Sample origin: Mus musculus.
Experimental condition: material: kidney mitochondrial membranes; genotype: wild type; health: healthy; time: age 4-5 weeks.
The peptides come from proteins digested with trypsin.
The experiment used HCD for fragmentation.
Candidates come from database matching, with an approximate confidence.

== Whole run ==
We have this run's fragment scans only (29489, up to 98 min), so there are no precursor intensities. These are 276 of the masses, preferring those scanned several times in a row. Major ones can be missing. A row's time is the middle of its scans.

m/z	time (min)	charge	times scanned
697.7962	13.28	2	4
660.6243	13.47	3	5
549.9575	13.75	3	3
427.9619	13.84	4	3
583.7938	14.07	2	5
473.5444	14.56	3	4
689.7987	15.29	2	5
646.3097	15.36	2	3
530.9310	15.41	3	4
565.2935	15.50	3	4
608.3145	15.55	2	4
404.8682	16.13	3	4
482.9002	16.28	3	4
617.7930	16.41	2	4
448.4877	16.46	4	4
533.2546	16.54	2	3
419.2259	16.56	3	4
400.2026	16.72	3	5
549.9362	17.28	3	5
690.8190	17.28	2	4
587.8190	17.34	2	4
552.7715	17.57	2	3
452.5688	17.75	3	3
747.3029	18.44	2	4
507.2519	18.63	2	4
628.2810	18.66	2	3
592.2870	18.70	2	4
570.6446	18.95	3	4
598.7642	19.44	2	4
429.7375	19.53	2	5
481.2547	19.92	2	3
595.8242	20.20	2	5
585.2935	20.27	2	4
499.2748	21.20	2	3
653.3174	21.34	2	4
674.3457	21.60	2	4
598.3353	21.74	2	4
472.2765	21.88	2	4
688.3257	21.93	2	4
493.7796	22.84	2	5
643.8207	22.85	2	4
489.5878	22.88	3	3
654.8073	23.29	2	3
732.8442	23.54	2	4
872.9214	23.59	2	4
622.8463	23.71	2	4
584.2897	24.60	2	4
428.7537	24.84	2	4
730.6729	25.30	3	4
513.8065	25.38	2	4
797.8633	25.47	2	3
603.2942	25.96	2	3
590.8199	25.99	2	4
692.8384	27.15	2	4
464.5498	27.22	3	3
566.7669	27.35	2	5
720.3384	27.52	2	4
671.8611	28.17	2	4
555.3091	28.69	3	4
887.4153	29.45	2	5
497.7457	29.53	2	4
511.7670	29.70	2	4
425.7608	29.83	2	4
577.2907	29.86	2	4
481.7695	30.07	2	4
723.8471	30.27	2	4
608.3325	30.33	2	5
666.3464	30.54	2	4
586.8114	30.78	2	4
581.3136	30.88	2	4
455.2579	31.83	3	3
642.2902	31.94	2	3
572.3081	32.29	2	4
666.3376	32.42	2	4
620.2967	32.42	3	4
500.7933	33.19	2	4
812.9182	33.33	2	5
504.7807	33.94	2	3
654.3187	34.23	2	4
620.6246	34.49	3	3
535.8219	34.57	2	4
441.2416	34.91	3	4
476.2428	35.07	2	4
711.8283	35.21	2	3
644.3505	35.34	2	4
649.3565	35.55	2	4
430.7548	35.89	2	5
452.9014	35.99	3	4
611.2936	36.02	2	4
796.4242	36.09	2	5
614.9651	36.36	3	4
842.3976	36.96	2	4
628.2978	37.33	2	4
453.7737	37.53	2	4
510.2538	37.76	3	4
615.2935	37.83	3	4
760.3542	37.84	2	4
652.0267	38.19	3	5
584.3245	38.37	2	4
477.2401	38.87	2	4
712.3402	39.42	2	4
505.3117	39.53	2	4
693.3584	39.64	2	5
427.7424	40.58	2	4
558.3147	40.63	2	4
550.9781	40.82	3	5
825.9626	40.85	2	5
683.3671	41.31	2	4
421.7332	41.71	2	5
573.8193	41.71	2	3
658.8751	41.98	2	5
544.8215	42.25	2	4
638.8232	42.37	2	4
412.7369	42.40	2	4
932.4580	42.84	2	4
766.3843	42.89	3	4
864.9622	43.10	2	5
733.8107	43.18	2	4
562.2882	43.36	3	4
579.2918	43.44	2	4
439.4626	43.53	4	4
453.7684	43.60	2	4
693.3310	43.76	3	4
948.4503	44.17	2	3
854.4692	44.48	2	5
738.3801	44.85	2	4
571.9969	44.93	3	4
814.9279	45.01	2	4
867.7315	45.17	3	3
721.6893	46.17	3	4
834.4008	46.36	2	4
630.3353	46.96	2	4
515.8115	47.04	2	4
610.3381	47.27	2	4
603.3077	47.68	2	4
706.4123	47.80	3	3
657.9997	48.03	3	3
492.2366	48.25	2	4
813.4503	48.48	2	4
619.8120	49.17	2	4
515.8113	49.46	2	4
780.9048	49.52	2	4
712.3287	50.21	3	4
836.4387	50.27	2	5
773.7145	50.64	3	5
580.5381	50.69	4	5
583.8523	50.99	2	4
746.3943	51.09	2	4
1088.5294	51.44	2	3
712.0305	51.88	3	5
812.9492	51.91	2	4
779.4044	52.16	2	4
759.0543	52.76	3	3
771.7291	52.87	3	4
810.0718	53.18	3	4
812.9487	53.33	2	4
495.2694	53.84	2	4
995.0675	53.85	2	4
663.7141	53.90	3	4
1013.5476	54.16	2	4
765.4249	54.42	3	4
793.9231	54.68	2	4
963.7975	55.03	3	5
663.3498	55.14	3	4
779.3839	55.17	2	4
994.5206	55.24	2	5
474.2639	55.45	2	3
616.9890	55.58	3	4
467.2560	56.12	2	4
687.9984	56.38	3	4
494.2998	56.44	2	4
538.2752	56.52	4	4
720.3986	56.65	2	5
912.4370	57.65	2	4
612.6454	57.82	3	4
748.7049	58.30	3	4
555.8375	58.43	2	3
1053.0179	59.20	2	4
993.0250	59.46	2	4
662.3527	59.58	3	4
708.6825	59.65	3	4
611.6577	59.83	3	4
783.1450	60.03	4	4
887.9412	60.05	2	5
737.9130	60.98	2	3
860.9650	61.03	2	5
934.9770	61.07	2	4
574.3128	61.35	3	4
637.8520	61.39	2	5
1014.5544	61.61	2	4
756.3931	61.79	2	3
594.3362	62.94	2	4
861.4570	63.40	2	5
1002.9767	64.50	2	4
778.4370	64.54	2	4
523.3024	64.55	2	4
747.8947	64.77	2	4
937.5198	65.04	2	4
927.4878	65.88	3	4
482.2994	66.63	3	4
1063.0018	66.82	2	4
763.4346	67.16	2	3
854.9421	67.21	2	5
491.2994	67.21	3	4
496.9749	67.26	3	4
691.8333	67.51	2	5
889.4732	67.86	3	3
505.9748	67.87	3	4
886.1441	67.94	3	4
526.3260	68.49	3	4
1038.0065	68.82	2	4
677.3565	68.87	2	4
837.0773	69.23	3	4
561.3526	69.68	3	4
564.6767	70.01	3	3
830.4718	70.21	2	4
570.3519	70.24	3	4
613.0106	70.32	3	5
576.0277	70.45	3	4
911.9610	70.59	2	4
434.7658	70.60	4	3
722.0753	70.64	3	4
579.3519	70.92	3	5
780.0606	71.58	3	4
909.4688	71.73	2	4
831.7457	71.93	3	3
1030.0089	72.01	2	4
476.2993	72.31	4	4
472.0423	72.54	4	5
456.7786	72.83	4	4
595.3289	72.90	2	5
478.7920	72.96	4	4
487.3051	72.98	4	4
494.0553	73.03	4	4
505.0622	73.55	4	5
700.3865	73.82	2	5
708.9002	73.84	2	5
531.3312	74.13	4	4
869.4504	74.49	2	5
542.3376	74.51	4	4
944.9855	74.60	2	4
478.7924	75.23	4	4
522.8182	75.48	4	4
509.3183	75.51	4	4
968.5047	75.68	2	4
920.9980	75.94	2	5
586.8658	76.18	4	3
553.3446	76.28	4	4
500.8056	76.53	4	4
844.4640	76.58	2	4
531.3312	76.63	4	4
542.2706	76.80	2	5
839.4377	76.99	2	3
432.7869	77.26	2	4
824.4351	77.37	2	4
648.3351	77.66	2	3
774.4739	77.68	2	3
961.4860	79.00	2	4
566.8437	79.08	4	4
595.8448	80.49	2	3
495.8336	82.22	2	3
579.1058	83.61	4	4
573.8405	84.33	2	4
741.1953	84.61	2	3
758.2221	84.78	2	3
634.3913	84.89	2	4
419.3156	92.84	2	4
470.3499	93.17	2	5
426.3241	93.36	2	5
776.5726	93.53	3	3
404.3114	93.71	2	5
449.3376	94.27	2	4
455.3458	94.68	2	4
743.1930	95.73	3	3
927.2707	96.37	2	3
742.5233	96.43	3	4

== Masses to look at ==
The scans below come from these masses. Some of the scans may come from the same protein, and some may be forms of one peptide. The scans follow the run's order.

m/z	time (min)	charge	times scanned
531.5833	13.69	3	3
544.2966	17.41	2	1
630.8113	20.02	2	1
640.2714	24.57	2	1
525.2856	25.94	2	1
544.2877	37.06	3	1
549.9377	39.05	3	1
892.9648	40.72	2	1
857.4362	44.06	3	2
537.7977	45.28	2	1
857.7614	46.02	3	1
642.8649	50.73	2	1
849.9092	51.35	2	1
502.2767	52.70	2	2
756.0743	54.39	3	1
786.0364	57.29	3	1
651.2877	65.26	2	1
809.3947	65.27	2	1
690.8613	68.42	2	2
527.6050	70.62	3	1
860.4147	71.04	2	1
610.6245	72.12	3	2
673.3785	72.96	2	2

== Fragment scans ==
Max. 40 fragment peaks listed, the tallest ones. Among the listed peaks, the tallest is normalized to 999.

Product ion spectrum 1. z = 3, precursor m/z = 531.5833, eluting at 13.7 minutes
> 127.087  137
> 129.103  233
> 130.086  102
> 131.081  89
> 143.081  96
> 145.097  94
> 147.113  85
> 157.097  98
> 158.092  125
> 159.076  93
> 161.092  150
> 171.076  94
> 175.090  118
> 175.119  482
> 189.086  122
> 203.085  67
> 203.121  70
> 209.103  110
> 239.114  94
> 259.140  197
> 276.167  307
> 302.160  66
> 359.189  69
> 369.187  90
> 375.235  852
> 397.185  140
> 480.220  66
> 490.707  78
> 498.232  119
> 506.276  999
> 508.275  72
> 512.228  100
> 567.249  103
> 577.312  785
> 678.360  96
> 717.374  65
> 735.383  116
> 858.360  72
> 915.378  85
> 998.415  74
Annotation:
* 131.081 = int SA-CO
* 158.092 = y1-NH3+
* 159.076 = int SA
* 161.092 = a2+
* 171.076 = b2-H2O+
* 175.090 = int AM-CO
* 175.119 = y1+
* 189.086 = b2+
* 203.085 = int AM
* 209.103 = int AH
* 239.114 = int HT
* 259.140 = y2-NH3+
* 276.167 = y2+
* 359.189 = y7-H2O++
* 369.187 = a4+
* 375.235 = y3+
* 397.185 = b4+
* 480.220 = b5-H2O+
* 498.232 = b5+
* 506.276 = y4+
* 567.249 = b6-H2O+
* 577.312 = y5+
* 678.360 = y6+
* 717.374 = y7-H2O+
* 735.383 = y7+
* 858.360 = b9+
* 915.378 = b10+
* 998.415 = b11-H2O+
Interpretation: TSAHTSTGDGTAMVTR
How sure: 99%

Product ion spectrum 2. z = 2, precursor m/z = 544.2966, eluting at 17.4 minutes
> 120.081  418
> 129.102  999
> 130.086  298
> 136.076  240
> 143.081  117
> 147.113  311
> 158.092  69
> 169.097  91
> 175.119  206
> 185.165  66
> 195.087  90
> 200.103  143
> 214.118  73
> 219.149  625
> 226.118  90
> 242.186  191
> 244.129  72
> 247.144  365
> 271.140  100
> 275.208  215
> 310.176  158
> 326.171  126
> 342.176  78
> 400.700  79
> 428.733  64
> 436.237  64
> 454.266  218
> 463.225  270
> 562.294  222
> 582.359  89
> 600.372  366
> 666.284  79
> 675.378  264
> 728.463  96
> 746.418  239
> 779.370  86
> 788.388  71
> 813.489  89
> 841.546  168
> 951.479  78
Annotation:
* 143.081 = b2+
* 158.092 = y1-NH3+
* 175.119 = y1+
* 214.118 = b3+
* 271.140 = int AAQ
* 342.176 = b4+
* 428.733 = y9-H2O++
* 463.225 = y5+
* 562.294 = y6+
* 675.378 = y7+
* 746.418 = y8+
Interpretation: AAAQALVSSGGR
How sure: 99%

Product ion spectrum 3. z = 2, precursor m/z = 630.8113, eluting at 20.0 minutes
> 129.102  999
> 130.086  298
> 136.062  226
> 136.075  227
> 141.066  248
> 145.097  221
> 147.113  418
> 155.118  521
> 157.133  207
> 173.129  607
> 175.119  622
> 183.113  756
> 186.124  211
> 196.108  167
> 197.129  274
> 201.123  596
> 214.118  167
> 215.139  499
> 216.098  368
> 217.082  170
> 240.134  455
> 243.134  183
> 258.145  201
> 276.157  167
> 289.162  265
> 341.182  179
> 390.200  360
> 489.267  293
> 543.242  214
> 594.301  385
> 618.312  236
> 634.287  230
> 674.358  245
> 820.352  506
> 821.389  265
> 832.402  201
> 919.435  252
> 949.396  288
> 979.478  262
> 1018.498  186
Annotation:
* 175.119 = y1+
* 215.139 = a2+
* 243.134 = b2+
* 674.358 = y8+
* 1018.498 = y11+
Interpretation: EITDQSGGAGGLR
How sure: 25%
Close rivals: LESEAEEAARR, probability 5%; another sequence or form, probability 70%

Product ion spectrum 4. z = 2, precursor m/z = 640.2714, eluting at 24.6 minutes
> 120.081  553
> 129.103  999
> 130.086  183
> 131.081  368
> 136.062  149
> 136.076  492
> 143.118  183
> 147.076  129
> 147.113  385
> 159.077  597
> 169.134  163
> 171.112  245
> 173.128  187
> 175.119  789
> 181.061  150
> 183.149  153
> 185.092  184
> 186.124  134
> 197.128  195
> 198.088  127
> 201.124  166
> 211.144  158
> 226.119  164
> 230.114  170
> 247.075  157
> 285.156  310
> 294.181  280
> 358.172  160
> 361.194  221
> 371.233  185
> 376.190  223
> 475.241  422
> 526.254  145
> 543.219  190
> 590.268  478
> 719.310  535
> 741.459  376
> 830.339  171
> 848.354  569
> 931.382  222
Annotation:
* 143.118 = a2+
* 171.112 = b2+
* 175.119 = y1+
* 285.156 = b3+
* 361.194 = y2+
* 475.241 = y3+
* 543.219 = b5-H2O+
* 590.268 = y4+
* 719.310 = y5+
* 830.339 = y6-H2O+
* 848.354 = y6+
Interpretation: LGNM(ox)EEDNWR
How sure: 99%

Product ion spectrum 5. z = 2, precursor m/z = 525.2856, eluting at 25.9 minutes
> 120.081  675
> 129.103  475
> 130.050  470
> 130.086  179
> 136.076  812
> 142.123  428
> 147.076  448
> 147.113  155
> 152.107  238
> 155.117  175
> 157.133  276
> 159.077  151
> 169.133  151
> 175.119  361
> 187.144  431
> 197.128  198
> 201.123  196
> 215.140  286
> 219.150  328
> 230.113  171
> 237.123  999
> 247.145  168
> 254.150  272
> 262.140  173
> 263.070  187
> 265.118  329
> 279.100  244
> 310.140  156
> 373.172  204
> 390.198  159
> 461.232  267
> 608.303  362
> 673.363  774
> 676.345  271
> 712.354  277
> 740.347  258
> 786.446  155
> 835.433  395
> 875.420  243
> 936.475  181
Annotation:
* 120.081 = Imm-F
* 129.103 = y1-H2O+
* 130.086 = y1-NH3+
* 147.113 = y1+
* 187.144 = a2+
* 197.128 = b2-H2O+
* 215.140 = b2+
* 230.113 = int TGA
* 254.150 = b3-H2O+
* 262.140 = y2+
* 373.172 = y3-NH3+
* 390.198 = y3+
* 461.232 = y4+
* 608.303 = y5+
* 835.433 = y8+
* 936.475 = y9+
Interpretation: LTGAVFAQDK
How sure: 99%

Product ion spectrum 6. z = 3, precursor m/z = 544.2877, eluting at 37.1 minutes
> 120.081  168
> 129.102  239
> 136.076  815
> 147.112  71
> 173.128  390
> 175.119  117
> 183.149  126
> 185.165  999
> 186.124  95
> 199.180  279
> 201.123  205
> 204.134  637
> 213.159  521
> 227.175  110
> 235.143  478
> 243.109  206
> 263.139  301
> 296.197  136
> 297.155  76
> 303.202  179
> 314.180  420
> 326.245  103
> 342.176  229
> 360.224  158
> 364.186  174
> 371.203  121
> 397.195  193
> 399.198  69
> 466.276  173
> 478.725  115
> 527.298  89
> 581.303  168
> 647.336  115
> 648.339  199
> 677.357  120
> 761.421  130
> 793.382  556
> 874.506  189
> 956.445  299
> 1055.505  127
Annotation:
* 136.076 = Imm-Y
* 173.128 = int TV-CO
* 175.119 = y1+
* 185.165 = a2+
* 201.123 = int TV
* 213.159 = b2+
* 235.143 = int VY-CO
* 263.139 = int VY
* 296.197 = b3-H2O+
* 364.186 = int TVY
* 397.195 = y6++
* 466.276 = y3+
* 478.725 = y7++
* 581.303 = y4+
* 647.336 = b11++
* 793.382 = y6+
* 956.445 = y7+
* 1055.505 = y8+
Interpretation: VLTVYVYPDDKYR
How sure: 99%

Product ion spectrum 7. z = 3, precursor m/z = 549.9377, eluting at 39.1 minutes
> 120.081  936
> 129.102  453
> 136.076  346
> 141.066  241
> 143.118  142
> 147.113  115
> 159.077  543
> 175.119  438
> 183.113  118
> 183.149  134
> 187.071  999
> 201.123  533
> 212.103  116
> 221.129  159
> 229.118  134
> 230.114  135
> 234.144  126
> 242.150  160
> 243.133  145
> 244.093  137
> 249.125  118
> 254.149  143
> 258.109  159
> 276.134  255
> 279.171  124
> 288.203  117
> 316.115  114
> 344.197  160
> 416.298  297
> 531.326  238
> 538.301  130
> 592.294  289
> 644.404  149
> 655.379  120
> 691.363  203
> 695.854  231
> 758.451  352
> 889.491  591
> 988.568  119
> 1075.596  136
Annotation:
* 159.077 = a2+
* 175.119 = y1+
* 187.071 = b2+
* 201.123 = int LD-CO
* 229.118 = int LD
* 230.114 = a3+
* 244.093 = int N(deam)AG
* 258.109 = b3+
* 288.203 = y2+
* 316.115 = int GEE
* 416.298 = y3+
* 531.326 = y4+
* 538.301 = y9++
* 644.404 = y5+
* 695.854 = y12++
* 758.451 = y6+
* 889.491 = y7+
* 988.568 = y8+
* 1075.596 = y9+
Interpretation: AN(deam)AGEESVMNLDKLR
How sure: 98%

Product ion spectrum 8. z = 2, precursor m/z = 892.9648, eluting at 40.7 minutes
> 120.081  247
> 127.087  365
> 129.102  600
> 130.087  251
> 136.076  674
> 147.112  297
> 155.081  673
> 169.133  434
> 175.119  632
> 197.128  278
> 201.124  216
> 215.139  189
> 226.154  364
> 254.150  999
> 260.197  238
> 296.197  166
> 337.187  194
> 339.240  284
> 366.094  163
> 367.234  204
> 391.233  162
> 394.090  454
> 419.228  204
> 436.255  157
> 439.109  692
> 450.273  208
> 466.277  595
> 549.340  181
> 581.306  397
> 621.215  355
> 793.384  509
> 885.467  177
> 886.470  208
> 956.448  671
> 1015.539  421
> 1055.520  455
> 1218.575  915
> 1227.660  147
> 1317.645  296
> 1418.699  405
Against scan 6, this peptide measures about 154.07 Da heavier. Recurring here: scan 6's y1+, y3+, y4+, y6+, y7+ and y8+. Shifted by that mass: that scan's b2+ to 367.234 (b4+ here).
Annotation:
* 127.087 = a2+
* 136.076 = Imm-Y
* 155.081 = b2+
* 169.133 = int PV-CO
* 175.119 = y1+
* 197.128 = int PV
* 201.124 = int TV
* 215.139 = int LT
* 226.154 = a3+
* 254.150 = b3+
* 339.240 = a4+
* 367.234 = b4+
* 450.273 = b5-H2O+
* 466.277 = y3+
* 549.340 = b6-H2O+
* 581.306 = y4+
* 793.384 = y6+
* 956.448 = y7+
* 1055.520 = y8+
* 1218.575 = y9+
* 1317.645 = y10+
* 1418.699 = y11+
Interpretation: GPVLTVYVYPDDKYR
How sure: 99%

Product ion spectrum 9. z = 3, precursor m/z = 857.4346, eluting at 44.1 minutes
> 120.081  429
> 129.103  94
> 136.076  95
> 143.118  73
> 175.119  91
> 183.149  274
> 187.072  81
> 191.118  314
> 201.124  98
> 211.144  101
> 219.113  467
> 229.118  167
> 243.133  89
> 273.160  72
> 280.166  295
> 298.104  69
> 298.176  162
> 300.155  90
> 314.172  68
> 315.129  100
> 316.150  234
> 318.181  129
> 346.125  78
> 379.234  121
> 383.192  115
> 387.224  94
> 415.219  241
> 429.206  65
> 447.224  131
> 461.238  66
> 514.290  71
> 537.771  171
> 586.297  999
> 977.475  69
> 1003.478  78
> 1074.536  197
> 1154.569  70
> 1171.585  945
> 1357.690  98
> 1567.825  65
Annotation:
* 120.081 = Imm-F
* 136.076 = Imm-Y
* 175.119 = y1+
* 183.149 = int PI-CO
* 187.072 = int EG
* 191.118 = a2+
* 201.124 = int IS
* 211.144 = int PI
* 219.113 = b2+
* 229.118 = int VE
* 243.133 = int EL
* 280.166 = int PIS-H2O
* 298.176 = int PIS
* 300.155 = int AVE
* 315.129 = int GEQ
* 318.181 = b3+
* 383.192 = int PPST
* 447.224 = b4+
* 537.771 = y9++
* 586.297 = y10++
* 977.475 = y8+
* 1003.478 = b9+
* 1074.536 = y9+
* 1154.569 = y10-NH3+
* 1171.585 = y10+
* 1357.690 = y12+
* 1567.825 = y14+
Interpretation: FAVELEGEQPISVPPSTNHTVYR
How sure: 90%

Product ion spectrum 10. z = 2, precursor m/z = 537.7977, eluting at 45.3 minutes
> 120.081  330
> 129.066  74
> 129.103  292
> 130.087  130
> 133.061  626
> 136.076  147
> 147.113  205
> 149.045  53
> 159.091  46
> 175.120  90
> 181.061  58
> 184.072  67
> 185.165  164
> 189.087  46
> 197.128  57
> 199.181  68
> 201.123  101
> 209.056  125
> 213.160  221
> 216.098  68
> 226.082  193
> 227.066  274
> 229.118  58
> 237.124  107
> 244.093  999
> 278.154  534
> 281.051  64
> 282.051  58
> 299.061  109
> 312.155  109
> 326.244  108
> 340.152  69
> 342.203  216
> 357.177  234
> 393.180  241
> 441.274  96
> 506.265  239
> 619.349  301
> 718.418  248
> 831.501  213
Annotation:
* 129.103 = y1-H2O+
* 130.087 = y1-NH3+
* 147.113 = y1+
* 185.165 = int LV-CO
* 201.123 = int LD-CO
* 213.160 = int LV
* 216.098 = a2+
* 226.082 = b2-H2O+
* 227.066 = b2-NH3+
* 229.118 = int LD
* 244.093 = b2+
* 278.154 = y2+
* 326.244 = int LVI
* 340.152 = b3-NH3+
* 342.203 = int ILD
* 357.177 = b3+
* 393.180 = y3+
* 441.274 = int VILD
* 506.265 = y4+
* 619.349 = y5+
* 718.418 = y6+
* 831.501 = y7+
Interpretation: DQLVILDMK
How sure: 99%

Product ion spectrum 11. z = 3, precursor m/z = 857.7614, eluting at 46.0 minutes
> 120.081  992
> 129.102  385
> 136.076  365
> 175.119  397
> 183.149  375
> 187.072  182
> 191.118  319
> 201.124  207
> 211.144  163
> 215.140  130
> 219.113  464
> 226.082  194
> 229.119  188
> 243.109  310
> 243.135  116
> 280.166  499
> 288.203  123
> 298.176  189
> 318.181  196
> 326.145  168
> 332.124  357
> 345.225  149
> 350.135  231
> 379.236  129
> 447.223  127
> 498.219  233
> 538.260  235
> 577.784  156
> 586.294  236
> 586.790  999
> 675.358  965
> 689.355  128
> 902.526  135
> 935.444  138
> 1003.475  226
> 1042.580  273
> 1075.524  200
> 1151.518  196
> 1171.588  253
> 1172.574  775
Relative to scan 9, the neutral mass is about 0.98 Da heavier. Recurring here: that scan's b2+, b3+, b4+, b9+ and y1+. Shifted by that mass, divided by the ion's charge: that scan's y9+ to 1075.524, y9++ to 538.260, y10+ to 1172.574, y10++ to 586.790.
Annotation:
* 120.081 = Imm-F
* 136.076 = Imm-Y
* 175.119 = y1+
* 183.149 = int PI-CO
* 187.072 = int EG
* 191.118 = a2+
* 201.124 = int IS
* 211.144 = int PI
* 215.140 = int EL-CO
* 219.113 = b2+
* 229.119 = int VE
* 243.135 = int EL
* 280.166 = int PIS-H2O
* 298.176 = int PIS
* 318.181 = b3+
* 447.223 = b4+
* 498.219 = int PPSTN(deam)
* 538.260 = y9++
* 577.784 = y10-H2O++
* 586.790 = y10++
* 675.358 = y5+
* 689.355 = b6+
* 1003.475 = b9+
* 1075.524 = y9+
* 1172.574 = y10+
Interpretation: FAVELEGEQPISVPPSTN(deam)HTVYR
How sure: 85%
Close rivals: another sequence or form, probability 15%

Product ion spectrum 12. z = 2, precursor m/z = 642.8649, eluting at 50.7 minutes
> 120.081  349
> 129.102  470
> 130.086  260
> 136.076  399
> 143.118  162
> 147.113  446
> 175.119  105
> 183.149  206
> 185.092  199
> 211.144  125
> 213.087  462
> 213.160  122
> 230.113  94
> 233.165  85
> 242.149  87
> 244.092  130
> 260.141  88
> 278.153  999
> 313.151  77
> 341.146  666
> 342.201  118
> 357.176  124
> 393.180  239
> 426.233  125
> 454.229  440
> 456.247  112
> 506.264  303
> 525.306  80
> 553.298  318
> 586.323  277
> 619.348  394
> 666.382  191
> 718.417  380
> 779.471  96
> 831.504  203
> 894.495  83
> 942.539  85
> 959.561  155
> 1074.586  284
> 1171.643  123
Against scan 10, the neutral mass is about 210.13 Da heavier. The peaks in common include scan 10's y1+, y2+, y3+, y4+, y5+, y6+ and y7+. Shifted by that mass: that scan's b2+ to 454.229 (b4+ here).
Annotation:
* 129.102 = y1-H2O+
* 130.086 = y1-NH3+
* 147.113 = y1+
* 183.149 = a2+
* 185.092 = int PD-CO
* 211.144 = b2+
* 213.087 = int PD
* 213.160 = int LV
* 242.149 = int QL
* 244.092 = int DQ
* 260.141 = y2-H2O+
* 278.153 = y2+
* 341.146 = int PDQ
* 342.201 = int ILD
* 357.176 = int DQL
* 393.180 = y3+
* 426.233 = a4+
* 454.229 = b4+
* 456.247 = int DQLV
* 506.264 = y4+
* 553.298 = int PDQLV
* 586.323 = y10++
* 619.348 = y5+
* 666.382 = b6+
* 718.417 = y6+
* 779.471 = b7+
* 831.504 = y7+
* 942.539 = y8-NH3+
* 959.561 = y8+
* 1074.586 = y9+
* 1171.643 = y10+
Interpretation: IPDQLVILDMK
How sure: 99%

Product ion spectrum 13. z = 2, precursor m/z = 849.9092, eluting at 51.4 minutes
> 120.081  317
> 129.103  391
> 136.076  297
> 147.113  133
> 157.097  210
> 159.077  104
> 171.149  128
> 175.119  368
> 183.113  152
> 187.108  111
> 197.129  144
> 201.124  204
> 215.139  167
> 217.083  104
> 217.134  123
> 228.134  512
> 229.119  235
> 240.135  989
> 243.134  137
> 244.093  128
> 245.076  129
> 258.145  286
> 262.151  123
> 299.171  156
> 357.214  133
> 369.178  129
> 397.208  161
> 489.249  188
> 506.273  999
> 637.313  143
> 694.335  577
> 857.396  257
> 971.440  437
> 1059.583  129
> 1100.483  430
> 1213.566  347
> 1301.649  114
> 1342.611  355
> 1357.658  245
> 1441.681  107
Annotation:
* 120.081 = Imm-F
* 136.076 = Imm-Y
* 159.077 = b2+
* 175.119 = y1+
* 187.108 = int SV
* 201.124 = int VE-CO
* 215.139 = int EL-CO
* 229.119 = int VE
* 240.135 = b3-H2O+
* 243.134 = int EL
* 244.093 = int EN
* 258.145 = b3+
* 262.151 = y2+
* 357.214 = b4+
* 489.249 = y4-NH3+
* 506.273 = y4+
* 637.313 = y5+
* 694.335 = y6+
* 857.396 = y7+
* 971.440 = y8+
* 1100.483 = y9+
* 1213.566 = y10+
* 1342.611 = y11+
* 1441.681 = y12+
Interpretation: ASVVELENYGMPFSR
How sure: 99%

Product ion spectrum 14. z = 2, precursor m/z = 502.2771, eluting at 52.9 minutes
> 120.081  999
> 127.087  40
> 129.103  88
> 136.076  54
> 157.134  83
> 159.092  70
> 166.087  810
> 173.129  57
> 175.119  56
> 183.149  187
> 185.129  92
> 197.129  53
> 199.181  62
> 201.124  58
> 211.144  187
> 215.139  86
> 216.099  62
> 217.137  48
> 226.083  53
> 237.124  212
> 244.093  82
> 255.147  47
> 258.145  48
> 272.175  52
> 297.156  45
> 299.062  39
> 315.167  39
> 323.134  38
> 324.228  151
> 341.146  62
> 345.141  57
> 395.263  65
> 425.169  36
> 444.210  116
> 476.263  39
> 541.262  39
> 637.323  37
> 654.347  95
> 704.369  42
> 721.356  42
Annotation:
* 120.081 = Imm-F
* 157.134 = int LA-CO
* 166.087 = y1+
* 173.129 = a2+
* 183.149 = int PI-CO
* 185.129 = int LA
* 201.124 = b2+
* 211.144 = int PI
* 216.099 = int TN
* 226.083 = int NE-H2O
* 237.124 = y2+
* 244.093 = int NE
* 297.156 = b3-H2O+
* 315.167 = b3+
* 323.134 = int NEP-H2O
* 324.228 = int PIL
* 341.146 = int NEP
* 345.141 = int TNE
* 395.263 = int PILA
* 444.210 = b4+
* 541.262 = b5+
* 637.323 = b6-NH3+
* 654.347 = b6+
Interpretation: VTNEPILAF
How sure: 99%

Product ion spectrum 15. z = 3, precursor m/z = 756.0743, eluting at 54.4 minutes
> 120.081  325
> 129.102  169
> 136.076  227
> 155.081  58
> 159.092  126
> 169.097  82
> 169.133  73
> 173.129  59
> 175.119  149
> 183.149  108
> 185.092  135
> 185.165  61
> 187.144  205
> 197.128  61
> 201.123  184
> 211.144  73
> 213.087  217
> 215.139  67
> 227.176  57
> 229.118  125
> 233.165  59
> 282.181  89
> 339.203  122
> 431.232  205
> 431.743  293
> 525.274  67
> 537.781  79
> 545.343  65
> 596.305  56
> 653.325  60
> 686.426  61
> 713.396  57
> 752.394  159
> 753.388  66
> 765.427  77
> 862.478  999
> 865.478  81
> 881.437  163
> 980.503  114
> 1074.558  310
Annotation:
* 136.076 = Imm-Y
* 155.081 = int PG
* 169.133 = int VP-CO
* 175.119 = y1+
* 183.149 = int PI-CO
* 185.092 = int PD-CO
* 187.144 = int LT-CO
* 197.128 = int VP
* 201.123 = a2+
* 211.144 = int PI
* 213.087 = int PD
* 215.139 = int LT
* 229.118 = b2+
* 339.203 = int PIQ
* 431.232 = int PGYL
* 431.743 = y8++
* 537.781 = y10++
* 545.343 = y5+
* 596.305 = int PIQGEA
* 713.396 = y14-NH3++
* 765.427 = y7+
* 862.478 = y8+
* 881.437 = b9+
* 980.503 = b10+
* 1074.558 = y10+
Interpretation: VEPIQGEAGVIVPDPGYLTGVR
How sure: 90%

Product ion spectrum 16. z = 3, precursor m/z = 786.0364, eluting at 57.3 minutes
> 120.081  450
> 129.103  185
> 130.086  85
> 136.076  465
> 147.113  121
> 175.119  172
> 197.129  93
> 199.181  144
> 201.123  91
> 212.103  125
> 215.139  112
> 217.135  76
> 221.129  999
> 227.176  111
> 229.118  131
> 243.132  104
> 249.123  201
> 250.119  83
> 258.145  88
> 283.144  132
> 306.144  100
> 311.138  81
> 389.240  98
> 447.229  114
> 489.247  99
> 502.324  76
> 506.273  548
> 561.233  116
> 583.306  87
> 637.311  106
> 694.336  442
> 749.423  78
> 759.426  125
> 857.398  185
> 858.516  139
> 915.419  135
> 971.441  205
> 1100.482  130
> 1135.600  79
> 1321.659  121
Against scan 13, this peptide measures about 657.28 Da heavier. Shared peaks include that scan's y1+, y4+, y5+, y6+, y7+, y8+ and y9+. Shifted by that mass: that scan's b3+ to 915.419 (b9+ here).
Annotation:
* 120.081 = Imm-F
* 136.076 = Imm-Y
* 175.119 = y1+
* 201.123 = int VE-CO
* 215.139 = int EL-CO
* 229.118 = int VE
* 243.132 = int EL
* 258.145 = int ASV
* 489.247 = y4-NH3+
* 506.273 = y4+
* 561.233 = b5+
* 583.306 = int PASVVE
* 637.311 = y5+
* 694.336 = y6+
* 857.398 = y7+
* 915.419 = b9+
* 971.441 = y8+
* 1100.482 = y9+
Interpretation: MTEQAPASVVELENYGMPFSR
How sure: 90%

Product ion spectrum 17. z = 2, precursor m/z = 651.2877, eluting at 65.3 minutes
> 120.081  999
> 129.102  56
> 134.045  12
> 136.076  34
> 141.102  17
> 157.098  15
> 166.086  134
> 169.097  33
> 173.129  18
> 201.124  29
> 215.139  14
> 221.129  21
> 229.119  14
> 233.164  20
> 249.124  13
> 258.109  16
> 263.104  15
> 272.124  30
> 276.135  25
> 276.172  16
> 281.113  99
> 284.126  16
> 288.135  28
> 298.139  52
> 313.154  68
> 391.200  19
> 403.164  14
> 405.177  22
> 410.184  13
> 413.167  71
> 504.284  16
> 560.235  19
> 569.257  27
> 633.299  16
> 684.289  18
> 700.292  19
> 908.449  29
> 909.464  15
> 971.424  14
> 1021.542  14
Annotation:
* 120.081 = Imm-F
* 129.102 = a2+
* 141.102 = int PA-CO
* 157.098 = b2+
* 166.086 = y1+
* 169.097 = int PA
* 221.129 = int TF-CO
* 249.124 = int TF
* 263.104 = int DF
* 272.124 = b3+
* 284.126 = int DPA
* 298.139 = int PAE
* 313.154 = y2+
* 413.167 = int DPAE
* 560.235 = int PAEDF
* 569.257 = b6+
* 684.289 = b7+
* 971.424 = b10-H2O+
Interpretation: VGDPAEDFGTFF
How sure: 99%

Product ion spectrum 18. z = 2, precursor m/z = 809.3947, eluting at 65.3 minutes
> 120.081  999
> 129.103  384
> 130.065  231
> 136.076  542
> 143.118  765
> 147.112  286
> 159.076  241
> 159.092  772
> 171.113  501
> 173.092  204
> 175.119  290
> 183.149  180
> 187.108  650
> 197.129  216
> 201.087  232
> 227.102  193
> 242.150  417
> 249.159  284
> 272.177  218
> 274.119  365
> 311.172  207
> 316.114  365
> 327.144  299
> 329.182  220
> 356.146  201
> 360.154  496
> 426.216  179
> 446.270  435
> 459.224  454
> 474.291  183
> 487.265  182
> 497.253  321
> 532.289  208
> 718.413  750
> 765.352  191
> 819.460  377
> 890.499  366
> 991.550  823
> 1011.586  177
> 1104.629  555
Annotation:
* 120.081 = Imm-F
* 129.103 = y1-H2O+
* 147.112 = y1+
* 173.092 = a2+
* 201.087 = b2+
* 316.114 = b3+
* 446.270 = y4+
* 765.352 = y14-NH3++
Interpretation: AEDFGTFFSAVIDAK
How sure: 50%
Close rivals: another sequence or form, probability 50%

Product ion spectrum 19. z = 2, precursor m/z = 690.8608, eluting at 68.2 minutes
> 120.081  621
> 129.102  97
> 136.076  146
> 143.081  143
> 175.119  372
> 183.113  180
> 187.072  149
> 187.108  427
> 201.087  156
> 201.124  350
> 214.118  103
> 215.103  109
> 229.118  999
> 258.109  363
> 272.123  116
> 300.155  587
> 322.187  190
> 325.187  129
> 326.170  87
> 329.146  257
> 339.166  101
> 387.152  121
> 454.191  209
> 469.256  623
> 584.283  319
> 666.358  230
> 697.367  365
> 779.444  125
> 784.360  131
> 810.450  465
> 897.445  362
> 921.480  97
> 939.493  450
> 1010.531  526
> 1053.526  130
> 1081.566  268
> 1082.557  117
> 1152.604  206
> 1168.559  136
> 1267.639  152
Annotation:
* 120.081 = Imm-F
* 143.081 = int AA
* 175.119 = y1+
* 187.072 = int DA
* 201.087 = int AE
* 201.124 = a2+
* 214.118 = int AAA
* 229.118 = b2+
* 258.109 = int DAA
* 272.123 = int AAE
* 300.155 = b3+
* 322.187 = y2+
* 329.146 = int DAAA
* 469.256 = y3+
* 584.283 = y4+
* 697.367 = y5+
* 810.450 = y6+
* 921.480 = y7-H2O+
* 939.493 = y7+
* 1010.531 = y8+
* 1081.566 = y9+
* 1152.604 = y10+
* 1267.639 = y11+
Interpretation: IDAAAELIDFFR
How sure: 99%

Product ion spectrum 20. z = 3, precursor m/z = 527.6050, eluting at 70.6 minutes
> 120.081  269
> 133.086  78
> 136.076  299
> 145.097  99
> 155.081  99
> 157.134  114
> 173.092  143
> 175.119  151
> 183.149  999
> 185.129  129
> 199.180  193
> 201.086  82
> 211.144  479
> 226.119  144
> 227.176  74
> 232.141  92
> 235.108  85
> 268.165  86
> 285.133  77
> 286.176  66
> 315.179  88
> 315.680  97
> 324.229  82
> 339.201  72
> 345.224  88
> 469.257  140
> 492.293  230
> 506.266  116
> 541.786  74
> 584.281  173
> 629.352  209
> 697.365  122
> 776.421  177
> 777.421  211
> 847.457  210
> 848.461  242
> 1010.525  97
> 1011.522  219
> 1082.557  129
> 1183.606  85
Relative to scan 19, this peptide measures about 200.09 Da heavier. Shared peaks include scan 19's y1+, y3+, y4+, y5+ and y8+.
Annotation:
* 120.081 = Imm-F
* 173.092 = a2+
* 175.119 = y1+
* 201.086 = b2+
* 286.176 = a3+
* 469.257 = y3+
* 584.281 = y4+
* 697.365 = y5+
* 1010.525 = y8+
Interpretation: AEIDAAAELIDFFR
How sure: 90%

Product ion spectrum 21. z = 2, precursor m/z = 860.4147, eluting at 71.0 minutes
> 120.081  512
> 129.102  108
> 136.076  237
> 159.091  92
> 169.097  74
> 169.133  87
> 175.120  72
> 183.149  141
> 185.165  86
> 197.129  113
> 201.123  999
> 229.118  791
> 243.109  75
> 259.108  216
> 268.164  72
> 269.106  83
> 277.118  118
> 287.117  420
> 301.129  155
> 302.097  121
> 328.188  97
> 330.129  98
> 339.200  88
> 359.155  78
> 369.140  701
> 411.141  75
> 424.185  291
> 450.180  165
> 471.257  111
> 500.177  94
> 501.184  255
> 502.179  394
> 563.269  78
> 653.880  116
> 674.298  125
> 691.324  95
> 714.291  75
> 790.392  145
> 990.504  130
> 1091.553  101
Annotation:
* 136.076 = Imm-Y
* 201.123 = a2+
* 229.118 = b2+
* 269.106 = y2-H2O+
* 287.117 = y2+
* 301.129 = int YH
* 302.097 = int DDA
* 328.188 = b3+
* 330.129 = int VDD
* 450.180 = y3+
* 563.269 = y4+
* 674.298 = y5-NH3+
* 691.324 = y5+
* 790.392 = y6+
* 990.504 = y8+
* 1091.553 = y9+
Interpretation: DLVDDATSLVQLYHM
How sure: 99%

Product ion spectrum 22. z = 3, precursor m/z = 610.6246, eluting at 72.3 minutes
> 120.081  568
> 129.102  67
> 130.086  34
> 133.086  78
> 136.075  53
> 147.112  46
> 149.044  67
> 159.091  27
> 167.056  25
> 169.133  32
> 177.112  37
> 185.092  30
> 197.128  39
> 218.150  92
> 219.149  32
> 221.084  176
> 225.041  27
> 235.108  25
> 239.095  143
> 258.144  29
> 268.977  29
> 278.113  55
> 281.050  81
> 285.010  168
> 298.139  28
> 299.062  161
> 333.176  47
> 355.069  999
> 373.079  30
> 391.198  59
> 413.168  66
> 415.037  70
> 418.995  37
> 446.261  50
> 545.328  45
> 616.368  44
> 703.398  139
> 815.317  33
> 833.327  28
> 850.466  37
Annotation:
* 120.081 = Imm-F
* 129.102 = y1-H2O+
* 130.086 = y1-NH3+
* 147.112 = y1+
* 185.092 = a2+
* 218.150 = y2+
* 258.144 = int SAV
* 298.139 = int PAE
* 333.176 = y3+
* 413.168 = b4+
* 446.261 = y4+
* 545.328 = y5+
* 616.368 = y6+
* 703.398 = y7+
* 815.317 = b8-H2O+
* 833.327 = b8+
* 850.466 = y8+
Interpretation: DPAEDFGTFFSAVIDAK
How sure: 99%

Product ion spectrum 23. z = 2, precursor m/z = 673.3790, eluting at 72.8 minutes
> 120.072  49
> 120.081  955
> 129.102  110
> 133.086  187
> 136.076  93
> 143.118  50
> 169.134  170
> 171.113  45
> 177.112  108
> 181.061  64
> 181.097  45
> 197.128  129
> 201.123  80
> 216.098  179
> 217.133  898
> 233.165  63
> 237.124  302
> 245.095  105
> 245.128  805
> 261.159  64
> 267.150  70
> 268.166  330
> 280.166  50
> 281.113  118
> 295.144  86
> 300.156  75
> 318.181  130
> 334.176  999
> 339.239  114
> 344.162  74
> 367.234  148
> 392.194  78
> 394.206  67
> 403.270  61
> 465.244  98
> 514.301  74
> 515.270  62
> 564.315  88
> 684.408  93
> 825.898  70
Annotation: -
Interpretation: no peptide assigned

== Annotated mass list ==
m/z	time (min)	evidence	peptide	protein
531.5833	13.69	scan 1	TSAHTSTGDGTAMVTR	Sdha
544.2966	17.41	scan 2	AAAQALVSSGGR	Hsd17b8
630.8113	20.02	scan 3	EITDQSGGAGGLR (only a guess)	Tmed10, if the peptide is right
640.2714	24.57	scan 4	LGNM(ox)EEDNWR	Sdha
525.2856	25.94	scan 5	LTGAVFAQDK	Aldh4a1
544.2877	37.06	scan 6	VLTVYVYPDDKYR	Aldh4a1
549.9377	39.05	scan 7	AN(deam)AGEESVMNLDKLR	Sdha
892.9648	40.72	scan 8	GPVLTVYVYPDDKYR	Aldh4a1
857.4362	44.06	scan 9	FAVELEGEQPISVPPSTNHTVYR	Aldh4a1
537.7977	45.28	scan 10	DQLVILDMK	Tmed10
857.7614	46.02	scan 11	FAVELEGEQPISVPPSTN(deam)HTVYR	Aldh4a1
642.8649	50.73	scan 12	IPDQLVILDMK	Tmed10
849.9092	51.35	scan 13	ASVVELENYGMPFSR	Sdha
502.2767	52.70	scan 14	VTNEPILAF	Aldh4a1
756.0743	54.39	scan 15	VEPIQGEAGVIVPDPGYLTGVR	Oat
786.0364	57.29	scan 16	MTEQAPASVVELENYGMPFSR	Sdha
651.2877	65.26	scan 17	VGDPAEDFGTFF	Aldh4a1
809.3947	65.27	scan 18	AEDFGTFFSAVIDAK (only a guess)	Aldh4a1, if the peptide is right
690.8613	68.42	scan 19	IDAAAELIDFFR	Aldh4a1
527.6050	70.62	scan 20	AEIDAAAELIDFFR	Aldh4a1
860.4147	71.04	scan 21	DLVDDATSLVQLYHM	Mrps22
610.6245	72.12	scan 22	DPAEDFGTFFSAVIDAK	Aldh4a1
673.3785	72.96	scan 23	no label	-

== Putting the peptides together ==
- Scans 1, 4, 7, 13 and 16: 5 peptides of Succinate dehydrogenase [ubiquinone] flavoprotein subunit, mitochondrial (Sdha, Q8K2B3). These scans cover residues 111-120, 142-162, 267-282 and 486-500 of its 664 residues.
- Scans 5, 6, 8, 9, 11, 14, 17, 19, 20 and 22: 9 peptides of Delta-1-pyrroline-5-carboxylate dehydrogenase, mitochondrial (Aldh4a1, Q8CHT0). These scans cover residues 31-39, 157-170, 175-197, 376-394, 449-463 and 477-486 of its 562 residues. Scan 18 may belong here too.
- Scans 10 and 12: 2 peptides of Transmembrane emp24 domain-containing protein 10 (Tmed10, Q9D1D4). These scans cover residues 117-127 of its 219 residues. Scan 3 may belong here too.